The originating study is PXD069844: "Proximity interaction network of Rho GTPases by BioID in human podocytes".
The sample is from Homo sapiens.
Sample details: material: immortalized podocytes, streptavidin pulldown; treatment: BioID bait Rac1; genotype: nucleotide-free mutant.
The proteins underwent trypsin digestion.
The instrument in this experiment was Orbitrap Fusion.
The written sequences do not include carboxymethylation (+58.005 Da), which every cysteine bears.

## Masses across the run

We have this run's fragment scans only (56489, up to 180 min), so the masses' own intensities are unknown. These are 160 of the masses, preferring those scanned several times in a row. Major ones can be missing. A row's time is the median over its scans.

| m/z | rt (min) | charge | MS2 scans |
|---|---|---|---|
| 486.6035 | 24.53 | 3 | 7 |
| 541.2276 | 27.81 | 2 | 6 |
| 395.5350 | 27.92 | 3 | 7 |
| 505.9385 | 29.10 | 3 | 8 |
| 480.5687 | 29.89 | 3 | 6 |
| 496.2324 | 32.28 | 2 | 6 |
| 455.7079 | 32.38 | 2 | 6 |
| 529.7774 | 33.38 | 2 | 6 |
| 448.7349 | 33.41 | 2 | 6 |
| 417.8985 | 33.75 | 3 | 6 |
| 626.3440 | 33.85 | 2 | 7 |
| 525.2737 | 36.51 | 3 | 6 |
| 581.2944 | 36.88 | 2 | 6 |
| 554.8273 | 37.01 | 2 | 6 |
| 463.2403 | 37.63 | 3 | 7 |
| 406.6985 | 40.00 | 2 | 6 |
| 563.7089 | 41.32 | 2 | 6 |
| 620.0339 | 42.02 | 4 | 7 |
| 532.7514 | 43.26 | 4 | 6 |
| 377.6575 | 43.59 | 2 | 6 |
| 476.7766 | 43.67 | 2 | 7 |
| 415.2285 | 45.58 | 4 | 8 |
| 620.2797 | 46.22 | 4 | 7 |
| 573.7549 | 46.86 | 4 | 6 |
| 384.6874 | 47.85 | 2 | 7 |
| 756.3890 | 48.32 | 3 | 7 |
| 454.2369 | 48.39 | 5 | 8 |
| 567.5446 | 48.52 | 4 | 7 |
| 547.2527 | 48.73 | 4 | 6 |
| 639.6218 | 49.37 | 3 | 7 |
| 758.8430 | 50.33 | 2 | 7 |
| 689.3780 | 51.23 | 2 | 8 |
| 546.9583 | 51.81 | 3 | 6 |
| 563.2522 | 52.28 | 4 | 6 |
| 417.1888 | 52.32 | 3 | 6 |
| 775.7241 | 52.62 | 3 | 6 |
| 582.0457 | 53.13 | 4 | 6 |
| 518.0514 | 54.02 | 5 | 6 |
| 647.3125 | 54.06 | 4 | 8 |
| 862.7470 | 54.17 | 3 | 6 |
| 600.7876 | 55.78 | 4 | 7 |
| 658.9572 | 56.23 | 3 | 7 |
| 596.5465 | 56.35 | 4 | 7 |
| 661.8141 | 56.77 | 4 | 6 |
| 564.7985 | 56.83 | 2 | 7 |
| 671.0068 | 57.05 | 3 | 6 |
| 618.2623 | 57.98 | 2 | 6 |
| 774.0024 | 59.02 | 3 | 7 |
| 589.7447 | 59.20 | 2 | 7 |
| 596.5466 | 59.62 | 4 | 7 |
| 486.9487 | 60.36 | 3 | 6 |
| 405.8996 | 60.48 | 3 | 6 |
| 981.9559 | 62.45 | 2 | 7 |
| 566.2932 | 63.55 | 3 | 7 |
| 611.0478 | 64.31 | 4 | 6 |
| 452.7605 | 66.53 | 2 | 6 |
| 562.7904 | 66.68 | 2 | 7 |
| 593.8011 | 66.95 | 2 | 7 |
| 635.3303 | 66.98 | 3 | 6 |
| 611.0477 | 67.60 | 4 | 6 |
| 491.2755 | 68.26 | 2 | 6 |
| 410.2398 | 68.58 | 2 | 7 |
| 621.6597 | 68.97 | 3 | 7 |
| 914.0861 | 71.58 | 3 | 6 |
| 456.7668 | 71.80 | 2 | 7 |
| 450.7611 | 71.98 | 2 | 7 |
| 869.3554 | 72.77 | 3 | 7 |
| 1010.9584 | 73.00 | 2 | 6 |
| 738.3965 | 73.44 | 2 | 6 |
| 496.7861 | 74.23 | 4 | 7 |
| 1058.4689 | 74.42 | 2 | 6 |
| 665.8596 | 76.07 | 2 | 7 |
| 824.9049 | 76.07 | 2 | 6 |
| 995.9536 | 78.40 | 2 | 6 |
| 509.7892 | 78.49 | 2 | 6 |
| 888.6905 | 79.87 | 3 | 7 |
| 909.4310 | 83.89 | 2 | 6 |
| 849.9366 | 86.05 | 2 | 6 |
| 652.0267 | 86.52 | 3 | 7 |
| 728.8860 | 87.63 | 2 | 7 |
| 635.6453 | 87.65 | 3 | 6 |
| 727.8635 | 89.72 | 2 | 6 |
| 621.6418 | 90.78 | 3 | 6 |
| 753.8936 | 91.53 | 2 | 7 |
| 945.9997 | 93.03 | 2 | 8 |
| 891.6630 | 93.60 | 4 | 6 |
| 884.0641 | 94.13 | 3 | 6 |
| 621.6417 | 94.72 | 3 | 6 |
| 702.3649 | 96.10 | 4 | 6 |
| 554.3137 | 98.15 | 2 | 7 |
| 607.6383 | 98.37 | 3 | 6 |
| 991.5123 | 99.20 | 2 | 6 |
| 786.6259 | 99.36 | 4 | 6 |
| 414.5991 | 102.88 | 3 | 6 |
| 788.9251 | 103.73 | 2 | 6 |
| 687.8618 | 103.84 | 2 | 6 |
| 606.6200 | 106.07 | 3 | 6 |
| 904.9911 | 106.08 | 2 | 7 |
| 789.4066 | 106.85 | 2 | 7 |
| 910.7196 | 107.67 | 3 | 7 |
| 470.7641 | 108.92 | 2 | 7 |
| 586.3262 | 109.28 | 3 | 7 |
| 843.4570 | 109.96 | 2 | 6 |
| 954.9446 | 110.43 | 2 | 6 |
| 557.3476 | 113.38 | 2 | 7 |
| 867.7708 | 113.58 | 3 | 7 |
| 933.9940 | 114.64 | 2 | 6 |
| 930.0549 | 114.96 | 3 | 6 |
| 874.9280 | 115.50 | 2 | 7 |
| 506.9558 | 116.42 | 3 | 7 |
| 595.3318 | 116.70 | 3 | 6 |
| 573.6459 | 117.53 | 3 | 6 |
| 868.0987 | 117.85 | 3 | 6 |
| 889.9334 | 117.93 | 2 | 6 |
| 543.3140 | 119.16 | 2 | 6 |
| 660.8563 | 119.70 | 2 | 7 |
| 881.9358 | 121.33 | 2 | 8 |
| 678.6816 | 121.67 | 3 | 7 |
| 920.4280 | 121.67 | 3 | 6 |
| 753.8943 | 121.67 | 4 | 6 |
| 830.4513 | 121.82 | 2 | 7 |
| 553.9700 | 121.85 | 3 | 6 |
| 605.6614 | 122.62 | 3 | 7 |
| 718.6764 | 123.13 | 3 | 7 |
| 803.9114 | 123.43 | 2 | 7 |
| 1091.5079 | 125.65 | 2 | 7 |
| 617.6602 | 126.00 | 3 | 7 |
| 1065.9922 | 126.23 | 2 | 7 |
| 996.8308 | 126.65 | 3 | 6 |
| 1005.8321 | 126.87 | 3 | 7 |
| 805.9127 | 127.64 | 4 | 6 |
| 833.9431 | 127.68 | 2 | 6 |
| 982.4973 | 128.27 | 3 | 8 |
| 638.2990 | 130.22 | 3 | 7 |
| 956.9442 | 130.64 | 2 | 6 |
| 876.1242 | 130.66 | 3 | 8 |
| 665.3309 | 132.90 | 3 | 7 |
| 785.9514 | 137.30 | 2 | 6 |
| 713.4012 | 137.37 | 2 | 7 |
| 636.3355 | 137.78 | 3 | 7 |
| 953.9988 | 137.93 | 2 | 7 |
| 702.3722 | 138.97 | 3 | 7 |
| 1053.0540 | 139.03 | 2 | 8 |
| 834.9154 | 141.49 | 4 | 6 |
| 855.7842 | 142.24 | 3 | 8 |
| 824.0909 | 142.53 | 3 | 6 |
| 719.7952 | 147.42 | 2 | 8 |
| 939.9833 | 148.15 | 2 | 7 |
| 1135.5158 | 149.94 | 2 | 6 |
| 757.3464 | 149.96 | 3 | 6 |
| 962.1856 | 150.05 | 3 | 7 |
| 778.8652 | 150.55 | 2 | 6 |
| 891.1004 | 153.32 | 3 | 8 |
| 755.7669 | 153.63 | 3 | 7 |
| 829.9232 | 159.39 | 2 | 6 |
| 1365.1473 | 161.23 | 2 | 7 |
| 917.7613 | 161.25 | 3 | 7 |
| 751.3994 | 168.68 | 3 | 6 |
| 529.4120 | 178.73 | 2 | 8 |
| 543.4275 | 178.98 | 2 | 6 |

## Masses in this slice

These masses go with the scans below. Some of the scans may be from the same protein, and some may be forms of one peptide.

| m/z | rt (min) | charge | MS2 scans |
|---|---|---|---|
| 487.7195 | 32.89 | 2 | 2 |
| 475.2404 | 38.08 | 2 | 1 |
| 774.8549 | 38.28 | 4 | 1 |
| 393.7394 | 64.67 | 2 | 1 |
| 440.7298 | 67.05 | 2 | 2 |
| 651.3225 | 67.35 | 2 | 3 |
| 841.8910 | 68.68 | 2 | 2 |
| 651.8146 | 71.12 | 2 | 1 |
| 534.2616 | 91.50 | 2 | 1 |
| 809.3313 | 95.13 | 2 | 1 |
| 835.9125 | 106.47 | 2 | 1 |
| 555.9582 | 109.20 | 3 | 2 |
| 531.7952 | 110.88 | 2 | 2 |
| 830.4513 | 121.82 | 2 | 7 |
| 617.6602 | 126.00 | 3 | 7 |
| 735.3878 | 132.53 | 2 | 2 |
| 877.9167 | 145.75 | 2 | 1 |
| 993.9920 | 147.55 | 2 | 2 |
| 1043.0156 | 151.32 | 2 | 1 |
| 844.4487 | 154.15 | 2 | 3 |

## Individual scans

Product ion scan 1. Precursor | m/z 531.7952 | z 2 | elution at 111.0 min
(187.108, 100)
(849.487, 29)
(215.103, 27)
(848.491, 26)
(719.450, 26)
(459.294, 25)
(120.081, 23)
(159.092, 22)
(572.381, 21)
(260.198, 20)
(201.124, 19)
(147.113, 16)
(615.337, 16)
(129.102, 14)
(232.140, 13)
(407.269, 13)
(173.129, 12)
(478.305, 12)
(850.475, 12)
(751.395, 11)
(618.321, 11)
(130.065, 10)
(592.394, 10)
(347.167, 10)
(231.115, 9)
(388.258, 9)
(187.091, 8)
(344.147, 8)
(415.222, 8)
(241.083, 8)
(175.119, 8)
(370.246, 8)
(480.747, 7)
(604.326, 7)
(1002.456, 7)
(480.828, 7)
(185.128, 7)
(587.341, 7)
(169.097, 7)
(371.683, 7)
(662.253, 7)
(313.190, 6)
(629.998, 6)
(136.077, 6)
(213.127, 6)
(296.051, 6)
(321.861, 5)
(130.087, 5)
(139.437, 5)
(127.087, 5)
Top candidate: DVEFLAQLK
Certainty: 99%
Identified fragments:
120.081  imm. F
129.102  y1-H2O+
130.087  y1-NH3+
147.113  y1+
185.128  internal LA
187.108  a2+
215.103  b2+
260.198  y2+
313.190  internal LAQ
344.147  b3+
370.246  y3-H2O+
388.258  y3+
459.294  y4+
572.381  y5+
719.450  y6+
848.491  y7+

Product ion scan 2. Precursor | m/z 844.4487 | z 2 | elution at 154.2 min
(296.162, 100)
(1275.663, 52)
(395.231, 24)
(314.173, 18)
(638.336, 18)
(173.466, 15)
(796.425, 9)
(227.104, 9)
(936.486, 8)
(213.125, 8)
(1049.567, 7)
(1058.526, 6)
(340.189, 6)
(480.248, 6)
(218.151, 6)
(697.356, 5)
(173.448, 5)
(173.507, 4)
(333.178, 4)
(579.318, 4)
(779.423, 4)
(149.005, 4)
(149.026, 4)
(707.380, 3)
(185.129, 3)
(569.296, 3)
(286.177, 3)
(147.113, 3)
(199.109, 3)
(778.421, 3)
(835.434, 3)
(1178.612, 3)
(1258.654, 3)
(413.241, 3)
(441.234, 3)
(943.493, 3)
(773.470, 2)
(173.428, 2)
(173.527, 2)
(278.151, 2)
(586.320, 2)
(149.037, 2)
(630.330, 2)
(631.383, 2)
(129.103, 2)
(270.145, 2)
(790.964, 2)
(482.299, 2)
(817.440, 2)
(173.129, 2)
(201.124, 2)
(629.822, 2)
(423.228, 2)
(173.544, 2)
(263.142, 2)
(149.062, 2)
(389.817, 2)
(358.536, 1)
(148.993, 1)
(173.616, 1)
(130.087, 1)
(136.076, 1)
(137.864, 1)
Top candidate: [Formyl]-ALTVPELTQQVFDAK
Certainty: 85%
Identified fragments:
129.103  y1-H2O+
130.087  y1-NH3+
147.113  y1+
185.129  a2+
199.109  internal PE-CO
201.124  y2-NH3+
213.125  b2+
218.151  y2+
227.104  internal PE
286.177  a3+
296.162  b3-H2O+
314.173  b3+
333.178  y3+
340.189  internal PEL
395.231  b4-H2O+
413.241  b4+
441.234  internal PELT
480.248  y4+
569.296  internal PELTQ
579.318  y5+
629.822  y11-NH3++
630.330  y11-NH3++ iso1
638.336  y11++
697.356  internal PELTQQ
707.380  y6+
835.434  y7+
936.486  y8+
1049.567  y9+
1178.612  y10+
1275.663  y11+

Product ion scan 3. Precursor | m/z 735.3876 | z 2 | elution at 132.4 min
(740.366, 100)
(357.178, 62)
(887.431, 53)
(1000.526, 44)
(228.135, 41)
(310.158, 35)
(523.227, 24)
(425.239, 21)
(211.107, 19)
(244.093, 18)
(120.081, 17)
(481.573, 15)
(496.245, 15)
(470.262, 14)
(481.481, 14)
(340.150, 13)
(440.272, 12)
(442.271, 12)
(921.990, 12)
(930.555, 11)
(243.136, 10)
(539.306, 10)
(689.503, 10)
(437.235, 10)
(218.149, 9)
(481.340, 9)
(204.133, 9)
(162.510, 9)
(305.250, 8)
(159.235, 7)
Top candidate: LNEILFPFYDAK
Certainty: 99%
Identified fragments:
120.081  imm. F
211.107  b2-NH3+
218.149  y2+
228.135  b2+
243.136  internal EI
244.093  internal NE
340.150  b3-NH3+
357.178  b3+
470.262  b4+
496.245  y4+
740.366  y6+
887.431  y7+
1000.526  y8+

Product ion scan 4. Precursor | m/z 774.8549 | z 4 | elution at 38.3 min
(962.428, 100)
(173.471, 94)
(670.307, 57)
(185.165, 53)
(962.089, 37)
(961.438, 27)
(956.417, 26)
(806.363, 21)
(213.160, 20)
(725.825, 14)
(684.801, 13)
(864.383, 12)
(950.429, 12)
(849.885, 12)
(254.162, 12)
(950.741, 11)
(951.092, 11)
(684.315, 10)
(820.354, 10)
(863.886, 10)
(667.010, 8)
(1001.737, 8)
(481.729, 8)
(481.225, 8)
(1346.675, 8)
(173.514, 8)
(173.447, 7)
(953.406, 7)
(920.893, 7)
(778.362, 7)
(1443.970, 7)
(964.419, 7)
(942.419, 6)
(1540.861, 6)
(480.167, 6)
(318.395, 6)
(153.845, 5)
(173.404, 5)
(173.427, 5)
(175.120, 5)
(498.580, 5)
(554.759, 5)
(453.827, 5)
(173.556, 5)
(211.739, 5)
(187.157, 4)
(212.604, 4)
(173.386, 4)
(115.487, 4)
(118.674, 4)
Top candidate: not identified

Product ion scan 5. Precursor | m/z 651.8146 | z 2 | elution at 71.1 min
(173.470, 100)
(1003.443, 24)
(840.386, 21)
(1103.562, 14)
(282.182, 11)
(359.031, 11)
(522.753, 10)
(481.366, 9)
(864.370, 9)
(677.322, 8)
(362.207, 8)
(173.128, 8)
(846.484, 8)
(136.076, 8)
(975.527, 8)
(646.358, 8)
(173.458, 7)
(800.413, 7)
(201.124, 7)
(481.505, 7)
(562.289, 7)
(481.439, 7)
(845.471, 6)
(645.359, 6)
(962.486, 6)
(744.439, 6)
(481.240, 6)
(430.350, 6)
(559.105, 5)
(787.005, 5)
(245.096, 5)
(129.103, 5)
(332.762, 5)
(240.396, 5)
Top candidate: ISVYYN[Deamidated]EATGGK
Certainty: 98%
Identified fragments:
129.103  y1-H2O+
136.076  imm. Y
173.128  a2+
201.124  b2+
282.182  b3-H2O+
362.207  y4+
562.289  y6+
677.322  y7+
840.386  y8+
1003.443  y9+

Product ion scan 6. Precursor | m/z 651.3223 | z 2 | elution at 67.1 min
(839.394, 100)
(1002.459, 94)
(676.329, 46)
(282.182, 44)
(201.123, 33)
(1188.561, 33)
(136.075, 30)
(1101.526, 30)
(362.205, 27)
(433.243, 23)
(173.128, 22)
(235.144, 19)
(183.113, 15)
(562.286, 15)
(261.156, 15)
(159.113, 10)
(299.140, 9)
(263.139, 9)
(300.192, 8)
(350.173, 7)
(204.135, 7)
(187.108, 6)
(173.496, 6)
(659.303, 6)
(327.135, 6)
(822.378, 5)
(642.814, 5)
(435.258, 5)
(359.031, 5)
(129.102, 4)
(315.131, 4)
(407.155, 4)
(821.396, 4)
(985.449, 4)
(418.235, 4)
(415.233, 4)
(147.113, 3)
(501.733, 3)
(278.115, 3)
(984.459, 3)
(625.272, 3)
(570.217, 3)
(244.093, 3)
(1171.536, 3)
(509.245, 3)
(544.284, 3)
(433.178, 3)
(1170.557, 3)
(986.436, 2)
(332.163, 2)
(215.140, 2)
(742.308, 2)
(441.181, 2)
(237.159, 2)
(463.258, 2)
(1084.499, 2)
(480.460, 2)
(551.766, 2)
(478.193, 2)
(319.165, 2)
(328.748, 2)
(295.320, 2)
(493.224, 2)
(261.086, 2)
Against scan 5, the neutral mass is about 0.98 Da lighter. The peaks in common include that scan's b2+, y4+ and y6+. Shifted by that mass: that scan's y7+ to 676.329, y8+ to 839.394, y9+ to 1002.459.
Top candidate: ISVYYNEATGGK
Certainty: 99%
Identified fragments:
129.102  y1-H2O+
136.075  imm. Y
147.113  y1+
173.128  a2+
183.113  b2-H2O+
187.108  y2-NH3+
201.123  b2+
204.135  y2+
235.144  internal VY-CO
244.093  internal NE
261.156  y3+
263.139  internal VY
278.115  internal YN
282.182  b3-H2O+
299.140  internal YY-CO
300.192  b3+
315.131  internal NEA
327.135  internal YY
332.163  internal SVY-H2O
350.173  internal SVY
362.205  y4+
407.155  internal YNE
415.233  y5-H2O+
433.243  y5+
441.181  internal YYN
463.258  b4+
478.193  internal YNEA
493.224  y9-NH3++
501.733  y9++
562.286  y6+
642.814  prec-NH3++
659.303  y7-NH3+
676.329  y7+
839.394  y8+
1002.459  y9+
1084.499  y10-NH3+
1101.526  y10+
1170.557  y11-H2O+
1171.536  y11-NH3+
1188.561  y11+

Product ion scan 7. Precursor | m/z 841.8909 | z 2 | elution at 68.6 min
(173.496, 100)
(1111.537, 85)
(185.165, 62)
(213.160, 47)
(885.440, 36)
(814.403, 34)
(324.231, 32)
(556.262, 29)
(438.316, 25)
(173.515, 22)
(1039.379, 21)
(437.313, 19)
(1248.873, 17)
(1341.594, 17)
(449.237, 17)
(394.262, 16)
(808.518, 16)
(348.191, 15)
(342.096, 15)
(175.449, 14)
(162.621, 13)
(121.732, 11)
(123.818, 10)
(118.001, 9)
Top candidate: VLEDDPEATYTTSGGK
Certainty: 90%
Identified fragments:
185.165  a2+
213.160  b2+
348.191  y4+
449.237  y5+
814.403  y8+
885.440  y9+
1111.537  y11+
1341.594  y13+

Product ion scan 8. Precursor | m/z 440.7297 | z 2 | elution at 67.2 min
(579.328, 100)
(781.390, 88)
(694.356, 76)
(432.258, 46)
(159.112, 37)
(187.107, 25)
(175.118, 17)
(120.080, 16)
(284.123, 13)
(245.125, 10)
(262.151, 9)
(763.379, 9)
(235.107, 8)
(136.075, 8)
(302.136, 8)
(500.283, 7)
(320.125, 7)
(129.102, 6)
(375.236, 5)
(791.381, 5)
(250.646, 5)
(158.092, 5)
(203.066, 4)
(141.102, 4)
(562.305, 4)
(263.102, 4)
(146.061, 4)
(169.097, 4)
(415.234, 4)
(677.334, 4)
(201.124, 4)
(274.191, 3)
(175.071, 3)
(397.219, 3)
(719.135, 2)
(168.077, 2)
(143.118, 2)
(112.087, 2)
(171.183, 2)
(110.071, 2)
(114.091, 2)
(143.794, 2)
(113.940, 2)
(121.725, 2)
Top candidate: VSDFGLSR
Certainty: 99%
Identified fragments:
112.087  imm. R-NH3
120.080  imm. F
158.092  y1-NH3+
159.112  a2+
169.097  b2-H2O+
175.071  internal SD-CO
175.118  y1+
187.107  b2+
201.124  internal LS
203.066  internal SD
235.107  internal DF-CO
245.125  y2-NH3+
262.151  y2+
263.102  internal DF
284.123  b3-H2O+
302.136  b3+
320.125  internal DFG
375.236  y3+
415.234  y4-NH3+
432.258  y4+
562.305  y5-NH3+
579.328  y5+
677.334  y6-NH3+
694.356  y6+
763.379  y7-H2O+
781.390  y7+

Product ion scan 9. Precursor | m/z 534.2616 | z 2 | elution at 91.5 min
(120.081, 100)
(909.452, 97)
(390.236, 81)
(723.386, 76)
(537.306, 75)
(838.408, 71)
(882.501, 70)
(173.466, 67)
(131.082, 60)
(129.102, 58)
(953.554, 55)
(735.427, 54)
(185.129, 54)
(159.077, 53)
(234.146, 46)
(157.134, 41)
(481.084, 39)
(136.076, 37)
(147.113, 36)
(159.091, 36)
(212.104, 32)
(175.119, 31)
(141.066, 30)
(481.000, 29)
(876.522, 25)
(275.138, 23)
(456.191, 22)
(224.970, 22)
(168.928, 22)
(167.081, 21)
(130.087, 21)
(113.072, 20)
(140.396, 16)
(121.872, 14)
Top candidate: GTADWFGVSK
Certainty: 99%
Identified fragments:
120.081  imm. F
129.102  y1-H2O+
130.087  y1-NH3+
131.082  a2+
141.066  b2-H2O+
147.113  y1+
159.077  b2+
159.091  imm. W
212.104  b3-H2O+
234.146  y2+
390.236  y4+
537.306  y5+
723.386  y6+
838.408  y7+
909.452  y8+

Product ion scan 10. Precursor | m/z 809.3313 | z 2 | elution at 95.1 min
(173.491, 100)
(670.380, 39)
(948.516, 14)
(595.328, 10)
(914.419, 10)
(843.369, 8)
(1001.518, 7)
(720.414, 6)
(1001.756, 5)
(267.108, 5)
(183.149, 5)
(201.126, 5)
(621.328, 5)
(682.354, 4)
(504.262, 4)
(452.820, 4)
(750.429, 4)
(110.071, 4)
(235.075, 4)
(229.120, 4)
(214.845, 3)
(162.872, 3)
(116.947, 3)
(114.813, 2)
Top candidate: VEDACQACSPGFFK
Certainty: 90%
Identified fragments:
201.126  a2+
229.120  b2+
595.328  y5+
682.354  y6+
843.369  y7+
914.419  y8+

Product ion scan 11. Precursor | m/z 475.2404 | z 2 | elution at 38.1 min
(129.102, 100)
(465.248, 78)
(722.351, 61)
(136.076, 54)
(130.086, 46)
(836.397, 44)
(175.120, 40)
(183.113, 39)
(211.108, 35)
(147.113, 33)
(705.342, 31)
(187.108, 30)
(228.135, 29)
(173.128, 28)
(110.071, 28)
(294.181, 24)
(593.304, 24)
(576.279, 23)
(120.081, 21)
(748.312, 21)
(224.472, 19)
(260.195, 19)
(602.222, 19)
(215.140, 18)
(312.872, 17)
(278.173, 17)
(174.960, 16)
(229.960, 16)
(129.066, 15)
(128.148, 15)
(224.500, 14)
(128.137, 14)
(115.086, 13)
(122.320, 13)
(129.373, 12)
Top candidate: LNEQGNFK
Certainty: 99%
Identified fragments:
120.081  imm. F
129.102  y1-H2O+
130.086  y1-NH3+
147.113  y1+
211.108  b2-NH3+
228.135  b2+
294.181  y2+
465.248  y4+
576.279  y5-NH3+
593.304  y5+
722.351  y6+
836.397  y7+

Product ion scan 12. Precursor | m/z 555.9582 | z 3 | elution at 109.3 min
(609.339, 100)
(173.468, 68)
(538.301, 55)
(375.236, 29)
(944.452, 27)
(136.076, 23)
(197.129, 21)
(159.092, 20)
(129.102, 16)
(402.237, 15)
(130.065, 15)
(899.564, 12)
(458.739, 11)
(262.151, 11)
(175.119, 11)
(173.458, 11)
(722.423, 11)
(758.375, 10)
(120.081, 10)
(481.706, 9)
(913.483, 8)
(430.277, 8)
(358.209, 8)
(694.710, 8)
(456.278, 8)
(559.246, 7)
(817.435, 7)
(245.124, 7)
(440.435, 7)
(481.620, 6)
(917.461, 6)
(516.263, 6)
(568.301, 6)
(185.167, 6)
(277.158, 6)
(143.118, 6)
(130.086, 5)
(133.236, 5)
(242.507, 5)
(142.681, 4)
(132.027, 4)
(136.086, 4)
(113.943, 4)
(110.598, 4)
Top candidate: GNTLKEDWIAYISR
Certainty: 99%
Identified fragments:
136.076  imm. Y
159.092  imm. W
175.119  y1+
245.124  a3+
262.151  y2+
277.158  internal YI
358.209  y3-NH3+
375.236  y3+
538.301  y4+
609.339  y5+
722.423  y6+
758.375  b7+
944.452  b8+

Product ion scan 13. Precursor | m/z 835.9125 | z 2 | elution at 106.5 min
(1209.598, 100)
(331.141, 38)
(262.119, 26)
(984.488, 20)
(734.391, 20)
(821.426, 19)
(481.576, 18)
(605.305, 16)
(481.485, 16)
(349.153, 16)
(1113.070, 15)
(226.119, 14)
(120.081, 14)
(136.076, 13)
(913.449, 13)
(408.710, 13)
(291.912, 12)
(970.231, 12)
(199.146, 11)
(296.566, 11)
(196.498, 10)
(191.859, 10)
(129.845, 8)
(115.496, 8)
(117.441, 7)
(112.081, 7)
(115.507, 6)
Top candidate: FNSLPQYSPVTFDR
Certainty: 90%
Identified fragments:
120.081  imm. F
136.076  imm. Y
226.119  internal PQ
262.119  b2+
331.141  b3-H2O+
349.153  b3+
605.305  y10++
734.391  y6+
821.426  y7+
984.488  y8+
1209.598  y10+

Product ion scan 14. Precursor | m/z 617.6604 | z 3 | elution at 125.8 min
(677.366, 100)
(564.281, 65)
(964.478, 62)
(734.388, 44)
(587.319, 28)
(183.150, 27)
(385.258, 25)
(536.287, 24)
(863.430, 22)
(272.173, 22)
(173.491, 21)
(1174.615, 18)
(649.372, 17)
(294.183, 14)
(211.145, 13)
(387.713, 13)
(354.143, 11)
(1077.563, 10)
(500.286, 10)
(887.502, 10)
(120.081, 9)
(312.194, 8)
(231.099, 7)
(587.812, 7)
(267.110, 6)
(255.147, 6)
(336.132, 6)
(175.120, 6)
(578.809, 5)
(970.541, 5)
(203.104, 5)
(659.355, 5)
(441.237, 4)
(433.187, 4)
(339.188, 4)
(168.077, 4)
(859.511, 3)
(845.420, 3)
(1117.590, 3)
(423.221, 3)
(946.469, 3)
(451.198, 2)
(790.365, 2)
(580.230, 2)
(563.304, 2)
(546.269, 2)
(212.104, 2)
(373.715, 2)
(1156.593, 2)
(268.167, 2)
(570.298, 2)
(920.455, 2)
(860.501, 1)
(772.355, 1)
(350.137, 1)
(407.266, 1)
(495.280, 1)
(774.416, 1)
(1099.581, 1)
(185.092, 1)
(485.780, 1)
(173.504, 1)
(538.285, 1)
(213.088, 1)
Top candidate: MKTGLIDKTQ[Deamidated]EPFSVR
Certainty: 50%
Identified fragments:
120.081  imm. F
175.120  y1+
485.780  b9-H2O++
734.388  y6+
845.420  y7-H2O+
859.511  a8+
863.430  y7+
887.502  b8+
946.469  y8-H2O+
964.478  y8+
970.541  b9-H2O+
1099.581  b10-H2O+
1117.590  b10+

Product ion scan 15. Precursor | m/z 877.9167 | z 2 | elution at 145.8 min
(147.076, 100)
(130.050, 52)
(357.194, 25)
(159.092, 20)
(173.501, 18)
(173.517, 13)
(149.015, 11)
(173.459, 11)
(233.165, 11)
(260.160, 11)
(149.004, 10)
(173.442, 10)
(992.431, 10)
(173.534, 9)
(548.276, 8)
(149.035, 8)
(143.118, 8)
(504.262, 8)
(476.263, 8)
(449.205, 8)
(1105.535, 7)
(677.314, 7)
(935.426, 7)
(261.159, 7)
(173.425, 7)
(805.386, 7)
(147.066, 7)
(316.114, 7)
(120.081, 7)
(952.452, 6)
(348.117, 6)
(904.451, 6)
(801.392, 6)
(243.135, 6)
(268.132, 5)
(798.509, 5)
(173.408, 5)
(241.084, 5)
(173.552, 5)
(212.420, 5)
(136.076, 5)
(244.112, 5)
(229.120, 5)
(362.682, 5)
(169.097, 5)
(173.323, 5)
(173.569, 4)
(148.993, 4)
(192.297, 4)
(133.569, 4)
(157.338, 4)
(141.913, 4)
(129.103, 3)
Top candidate: IGWFPSTYVEEEGIQ
Certainty: 90%
Identified fragments:
120.081  imm. F
130.050  y1-NH3+
136.076  imm. Y
143.118  a2+
147.076  y1+
159.092  imm. W
229.120  internal VE
243.135  y2-NH3+
260.160  y2+
316.114  internal EEG
357.194  b3+
449.205  internal PSTY
476.263  a4+
504.262  b4+
677.314  internal PSTYVE
952.452  b8+

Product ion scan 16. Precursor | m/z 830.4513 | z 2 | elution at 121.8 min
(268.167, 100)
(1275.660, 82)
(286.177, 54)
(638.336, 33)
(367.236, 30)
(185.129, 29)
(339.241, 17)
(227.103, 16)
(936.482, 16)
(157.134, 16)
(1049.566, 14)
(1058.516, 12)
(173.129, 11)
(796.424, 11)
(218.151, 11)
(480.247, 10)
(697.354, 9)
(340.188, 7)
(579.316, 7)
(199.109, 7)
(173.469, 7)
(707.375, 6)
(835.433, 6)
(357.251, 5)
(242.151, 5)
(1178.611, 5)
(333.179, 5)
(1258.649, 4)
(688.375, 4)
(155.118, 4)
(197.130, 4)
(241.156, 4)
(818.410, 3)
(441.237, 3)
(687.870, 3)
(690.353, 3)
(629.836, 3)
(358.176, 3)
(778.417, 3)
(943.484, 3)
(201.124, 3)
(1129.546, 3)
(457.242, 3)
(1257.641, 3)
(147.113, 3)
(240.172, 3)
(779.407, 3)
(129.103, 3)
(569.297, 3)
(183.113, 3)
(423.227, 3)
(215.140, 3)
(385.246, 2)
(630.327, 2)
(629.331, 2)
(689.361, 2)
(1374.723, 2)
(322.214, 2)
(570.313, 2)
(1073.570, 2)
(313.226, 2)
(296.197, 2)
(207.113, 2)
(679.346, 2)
Compared with scan 2, the neutral mass is about 27.99 Da lighter. Recurring here: scan 2's y5+, y6+, y7+, y8+, y9+, y10+, y11+ and y11++. Shifted by that mass: that scan's b2+ to 185.129, b3+ to 286.177, b4+ to 385.246.
Top candidate: ALTVPELTQQVFDAK
Certainty: 99%
Identified fragments:
129.103  y1-H2O+
147.113  y1+
157.134  a2+
185.129  b2+
197.130  internal VP
199.109  internal PE-CO
201.124  y2-NH3+
215.140  internal LT
218.151  y2+
227.103  internal PE
268.167  b3-H2O+
286.177  b3+
333.179  y3+
340.188  internal PEL
357.251  a4+
358.176  internal TQQ
367.236  b4-H2O+
385.246  b4+
441.237  internal PELT
457.242  internal TQQV
480.247  y4+
569.297  internal PELTQ
579.316  y5+
629.331  y11-H2O++
638.336  y11++
687.870  y12++
688.375  y12++ iso1
689.361  y6-H2O+
690.353  y6-NH3+
697.354  internal PELTQQ
707.375  y6+
818.410  y7-NH3+
835.433  y7+
936.482  y8+
1049.566  y9+
1178.611  y10+
1257.641  y11-H2O+
1258.649  y11-H2O+ iso1
1275.660  y11+
1374.723  y12+

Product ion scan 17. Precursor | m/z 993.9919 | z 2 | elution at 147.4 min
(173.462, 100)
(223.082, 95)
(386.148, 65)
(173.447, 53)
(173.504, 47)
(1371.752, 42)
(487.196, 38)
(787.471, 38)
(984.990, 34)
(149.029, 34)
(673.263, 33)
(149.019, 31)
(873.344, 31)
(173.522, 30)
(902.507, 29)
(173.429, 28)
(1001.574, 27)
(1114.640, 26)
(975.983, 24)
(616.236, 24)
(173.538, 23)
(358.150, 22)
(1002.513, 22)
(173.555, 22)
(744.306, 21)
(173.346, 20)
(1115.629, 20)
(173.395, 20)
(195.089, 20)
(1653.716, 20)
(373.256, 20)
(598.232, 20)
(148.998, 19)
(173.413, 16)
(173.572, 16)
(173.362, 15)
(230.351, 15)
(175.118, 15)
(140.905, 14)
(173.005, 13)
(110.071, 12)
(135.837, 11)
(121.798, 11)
Top candidate: [Formyl]-GHYTEGAELVDSVLDVVR
Certainty: 90%
Identified fragments:
110.071  imm. H
175.118  y1+
195.089  a2+
223.082  b2+
358.150  a3+
373.256  y3+
386.148  b3+
487.196  b4+
598.232  b5-H2O+
616.236  b5+
673.263  b6+
744.306  b7+
787.471  y7+
873.344  b8+
902.507  y8+
984.990  prec-H2O++
1001.574  y9+
1114.640  y10+
1371.752  y13+

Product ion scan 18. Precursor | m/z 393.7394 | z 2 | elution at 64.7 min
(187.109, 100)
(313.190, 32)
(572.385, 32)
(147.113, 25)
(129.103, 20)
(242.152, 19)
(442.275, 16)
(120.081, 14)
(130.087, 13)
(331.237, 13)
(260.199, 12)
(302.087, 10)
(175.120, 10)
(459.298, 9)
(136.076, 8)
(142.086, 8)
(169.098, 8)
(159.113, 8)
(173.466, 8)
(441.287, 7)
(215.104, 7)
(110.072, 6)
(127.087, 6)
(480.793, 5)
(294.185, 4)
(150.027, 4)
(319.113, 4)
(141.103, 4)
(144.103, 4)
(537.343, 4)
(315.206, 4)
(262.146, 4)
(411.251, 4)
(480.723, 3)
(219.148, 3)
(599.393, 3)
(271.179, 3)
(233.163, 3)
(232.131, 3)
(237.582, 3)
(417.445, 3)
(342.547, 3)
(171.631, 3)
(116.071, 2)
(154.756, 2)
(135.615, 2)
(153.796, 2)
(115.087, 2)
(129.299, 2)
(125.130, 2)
Top candidate: DVIQAIK
Certainty: 95%
Identified fragments:
129.103  y1-H2O+
130.087  y1-NH3+
147.113  y1+
187.109  a2+
215.104  b2+
242.152  internal IQ
260.199  y2+
313.190  internal IQA
331.237  y3+
441.287  y4-H2O+
442.275  y4-NH3+
459.298  y4+
572.385  y5+

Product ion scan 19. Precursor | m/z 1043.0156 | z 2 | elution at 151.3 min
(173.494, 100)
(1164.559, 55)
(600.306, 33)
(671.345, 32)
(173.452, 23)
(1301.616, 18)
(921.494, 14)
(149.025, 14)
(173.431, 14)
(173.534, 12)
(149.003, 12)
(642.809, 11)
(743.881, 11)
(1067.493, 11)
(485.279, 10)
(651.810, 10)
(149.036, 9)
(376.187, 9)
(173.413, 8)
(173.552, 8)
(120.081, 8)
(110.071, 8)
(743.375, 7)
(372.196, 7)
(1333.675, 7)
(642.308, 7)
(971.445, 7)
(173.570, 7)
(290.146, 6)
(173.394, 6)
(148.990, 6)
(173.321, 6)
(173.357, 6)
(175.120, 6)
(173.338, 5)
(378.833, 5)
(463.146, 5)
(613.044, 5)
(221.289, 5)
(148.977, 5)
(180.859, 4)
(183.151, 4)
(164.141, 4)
Top candidate: [Gln->pyro-Glu]-QLFLDAIHPTEAIFSEDR
Certainty: 99%
Identified fragments:
110.071  imm. H
120.081  imm. F
175.120  y1+
290.146  y2+
372.196  b3+
376.187  internal FLD
485.279  b4+
600.306  b5+
642.308  y11-H2O++
671.345  b6+
743.375  y13++
743.881  y13++ iso1
921.494  b8+
1164.559  y10+
1301.616  y11+

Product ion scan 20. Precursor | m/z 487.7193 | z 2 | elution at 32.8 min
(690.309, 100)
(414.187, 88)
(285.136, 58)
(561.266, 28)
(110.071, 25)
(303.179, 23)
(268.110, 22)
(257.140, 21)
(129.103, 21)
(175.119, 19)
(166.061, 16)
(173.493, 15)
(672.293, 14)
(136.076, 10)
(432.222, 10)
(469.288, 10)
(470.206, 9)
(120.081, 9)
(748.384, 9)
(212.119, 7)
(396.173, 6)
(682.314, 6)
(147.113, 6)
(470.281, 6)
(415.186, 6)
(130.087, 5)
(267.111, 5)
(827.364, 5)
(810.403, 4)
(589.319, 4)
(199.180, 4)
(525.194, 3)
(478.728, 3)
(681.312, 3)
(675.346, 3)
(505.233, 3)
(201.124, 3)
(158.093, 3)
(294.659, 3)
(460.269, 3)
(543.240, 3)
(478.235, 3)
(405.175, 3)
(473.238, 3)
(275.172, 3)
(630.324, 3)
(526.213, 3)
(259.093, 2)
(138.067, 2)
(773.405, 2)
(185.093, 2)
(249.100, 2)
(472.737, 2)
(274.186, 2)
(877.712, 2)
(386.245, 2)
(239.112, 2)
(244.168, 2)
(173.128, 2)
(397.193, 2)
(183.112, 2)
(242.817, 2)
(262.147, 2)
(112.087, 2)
Top candidate: FHEEEQR
Certainty: 99%
Identified fragments:
110.071  imm. H
112.087  imm. R-NH3
120.081  imm. F
158.093  y1-NH3+
175.119  y1+
249.100  internal HE-H2O
257.140  a2+
259.093  internal EE
267.111  internal HE
285.136  b2+
303.179  y2+
396.173  b3-H2O+
414.187  y6++
432.222  y3+
525.194  internal HEEE
561.266  y4+
672.293  y5-H2O+
690.309  y5+
827.364  y6+

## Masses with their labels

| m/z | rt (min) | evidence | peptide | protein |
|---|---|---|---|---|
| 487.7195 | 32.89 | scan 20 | FHEEEQR | AP3D1 (or a close relative) |
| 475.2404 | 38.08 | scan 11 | LNEQGNFK | RBBP6 |
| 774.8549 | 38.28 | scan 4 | no label | - |
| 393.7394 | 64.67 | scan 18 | DVIQAIK | PLCB4 |
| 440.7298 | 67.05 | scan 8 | VSDFGLSR | EPHA2 (or a close relative) |
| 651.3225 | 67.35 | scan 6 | ISVYYNEATGGK | TUBB |
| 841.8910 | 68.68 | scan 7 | VLEDDPEATYTTSGGK | EPHA2 |
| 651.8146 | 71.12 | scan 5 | ISVYYN[Deamidated]EATGGK | TUBB |
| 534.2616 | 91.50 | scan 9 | GTADWFGVSK | RHBDF1 |
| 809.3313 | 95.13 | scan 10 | VEDACQACSPGFFK | EPHA2 |
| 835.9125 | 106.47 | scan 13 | FNSLPQYSPVTFDR | BBX |
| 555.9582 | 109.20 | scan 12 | GNTLKEDWIAYISR | MAP4K4 |
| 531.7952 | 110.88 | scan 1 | DVEFLAQLK | PIP4K2A (or a close relative) |
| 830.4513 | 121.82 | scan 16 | ALTVPELTQQVFDAK | TUBB |
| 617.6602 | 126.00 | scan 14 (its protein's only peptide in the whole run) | MKTGLIDKTQ[Deamidated]EPFSVR (only a guess) | RNGTT, if the peptide is right (rests on one peptide) |
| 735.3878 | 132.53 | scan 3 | LNEILFPFYDAK | PLCB4 |
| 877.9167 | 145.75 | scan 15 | IGWFPSTYVEEEGIQ | VAV2 |
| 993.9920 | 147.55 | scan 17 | [Formyl]-GHYTEGAELVDSVLDVVR | TUBB (or a close relative) |
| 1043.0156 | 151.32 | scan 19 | [Gln->pyro-Glu]-QLFLDAIHPTEAIFSEDR | BBX |
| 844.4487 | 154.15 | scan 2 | [Formyl]-ALTVPELTQQVFDAK | TUBB |

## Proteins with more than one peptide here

- Scans 2, 5, 6, 16 and 17: 3 peptides of Tubulin beta chain (TUBB, P07437). These scans cover residues 47-58, 104-121 and 283-297 of its 444 residues. 1 of the peptides could also come from a close relative.
- Scans 3 and 18: 2 peptides of 1-phosphatidylinositol 4,5-bisphosphate phosphodiesterase beta-4 (PLCB4, Q15147). These scans cover residues 255-266 and 387-393 of its 1175 residues.
- Scans 7, 8 and 10: 3 peptides of Ephrin type-A receptor 2 (EPHA2, P29317). These scans cover residues 269-282 and 755-778 of its 976 residues. 1 of the peptides could also come from a close relative.
- Scans 13 and 19: 2 peptides of HMG box transcription factor BBX (BBX, Q8WY36). These scans cover residues 697-710 and 774-791 of its 941 residues.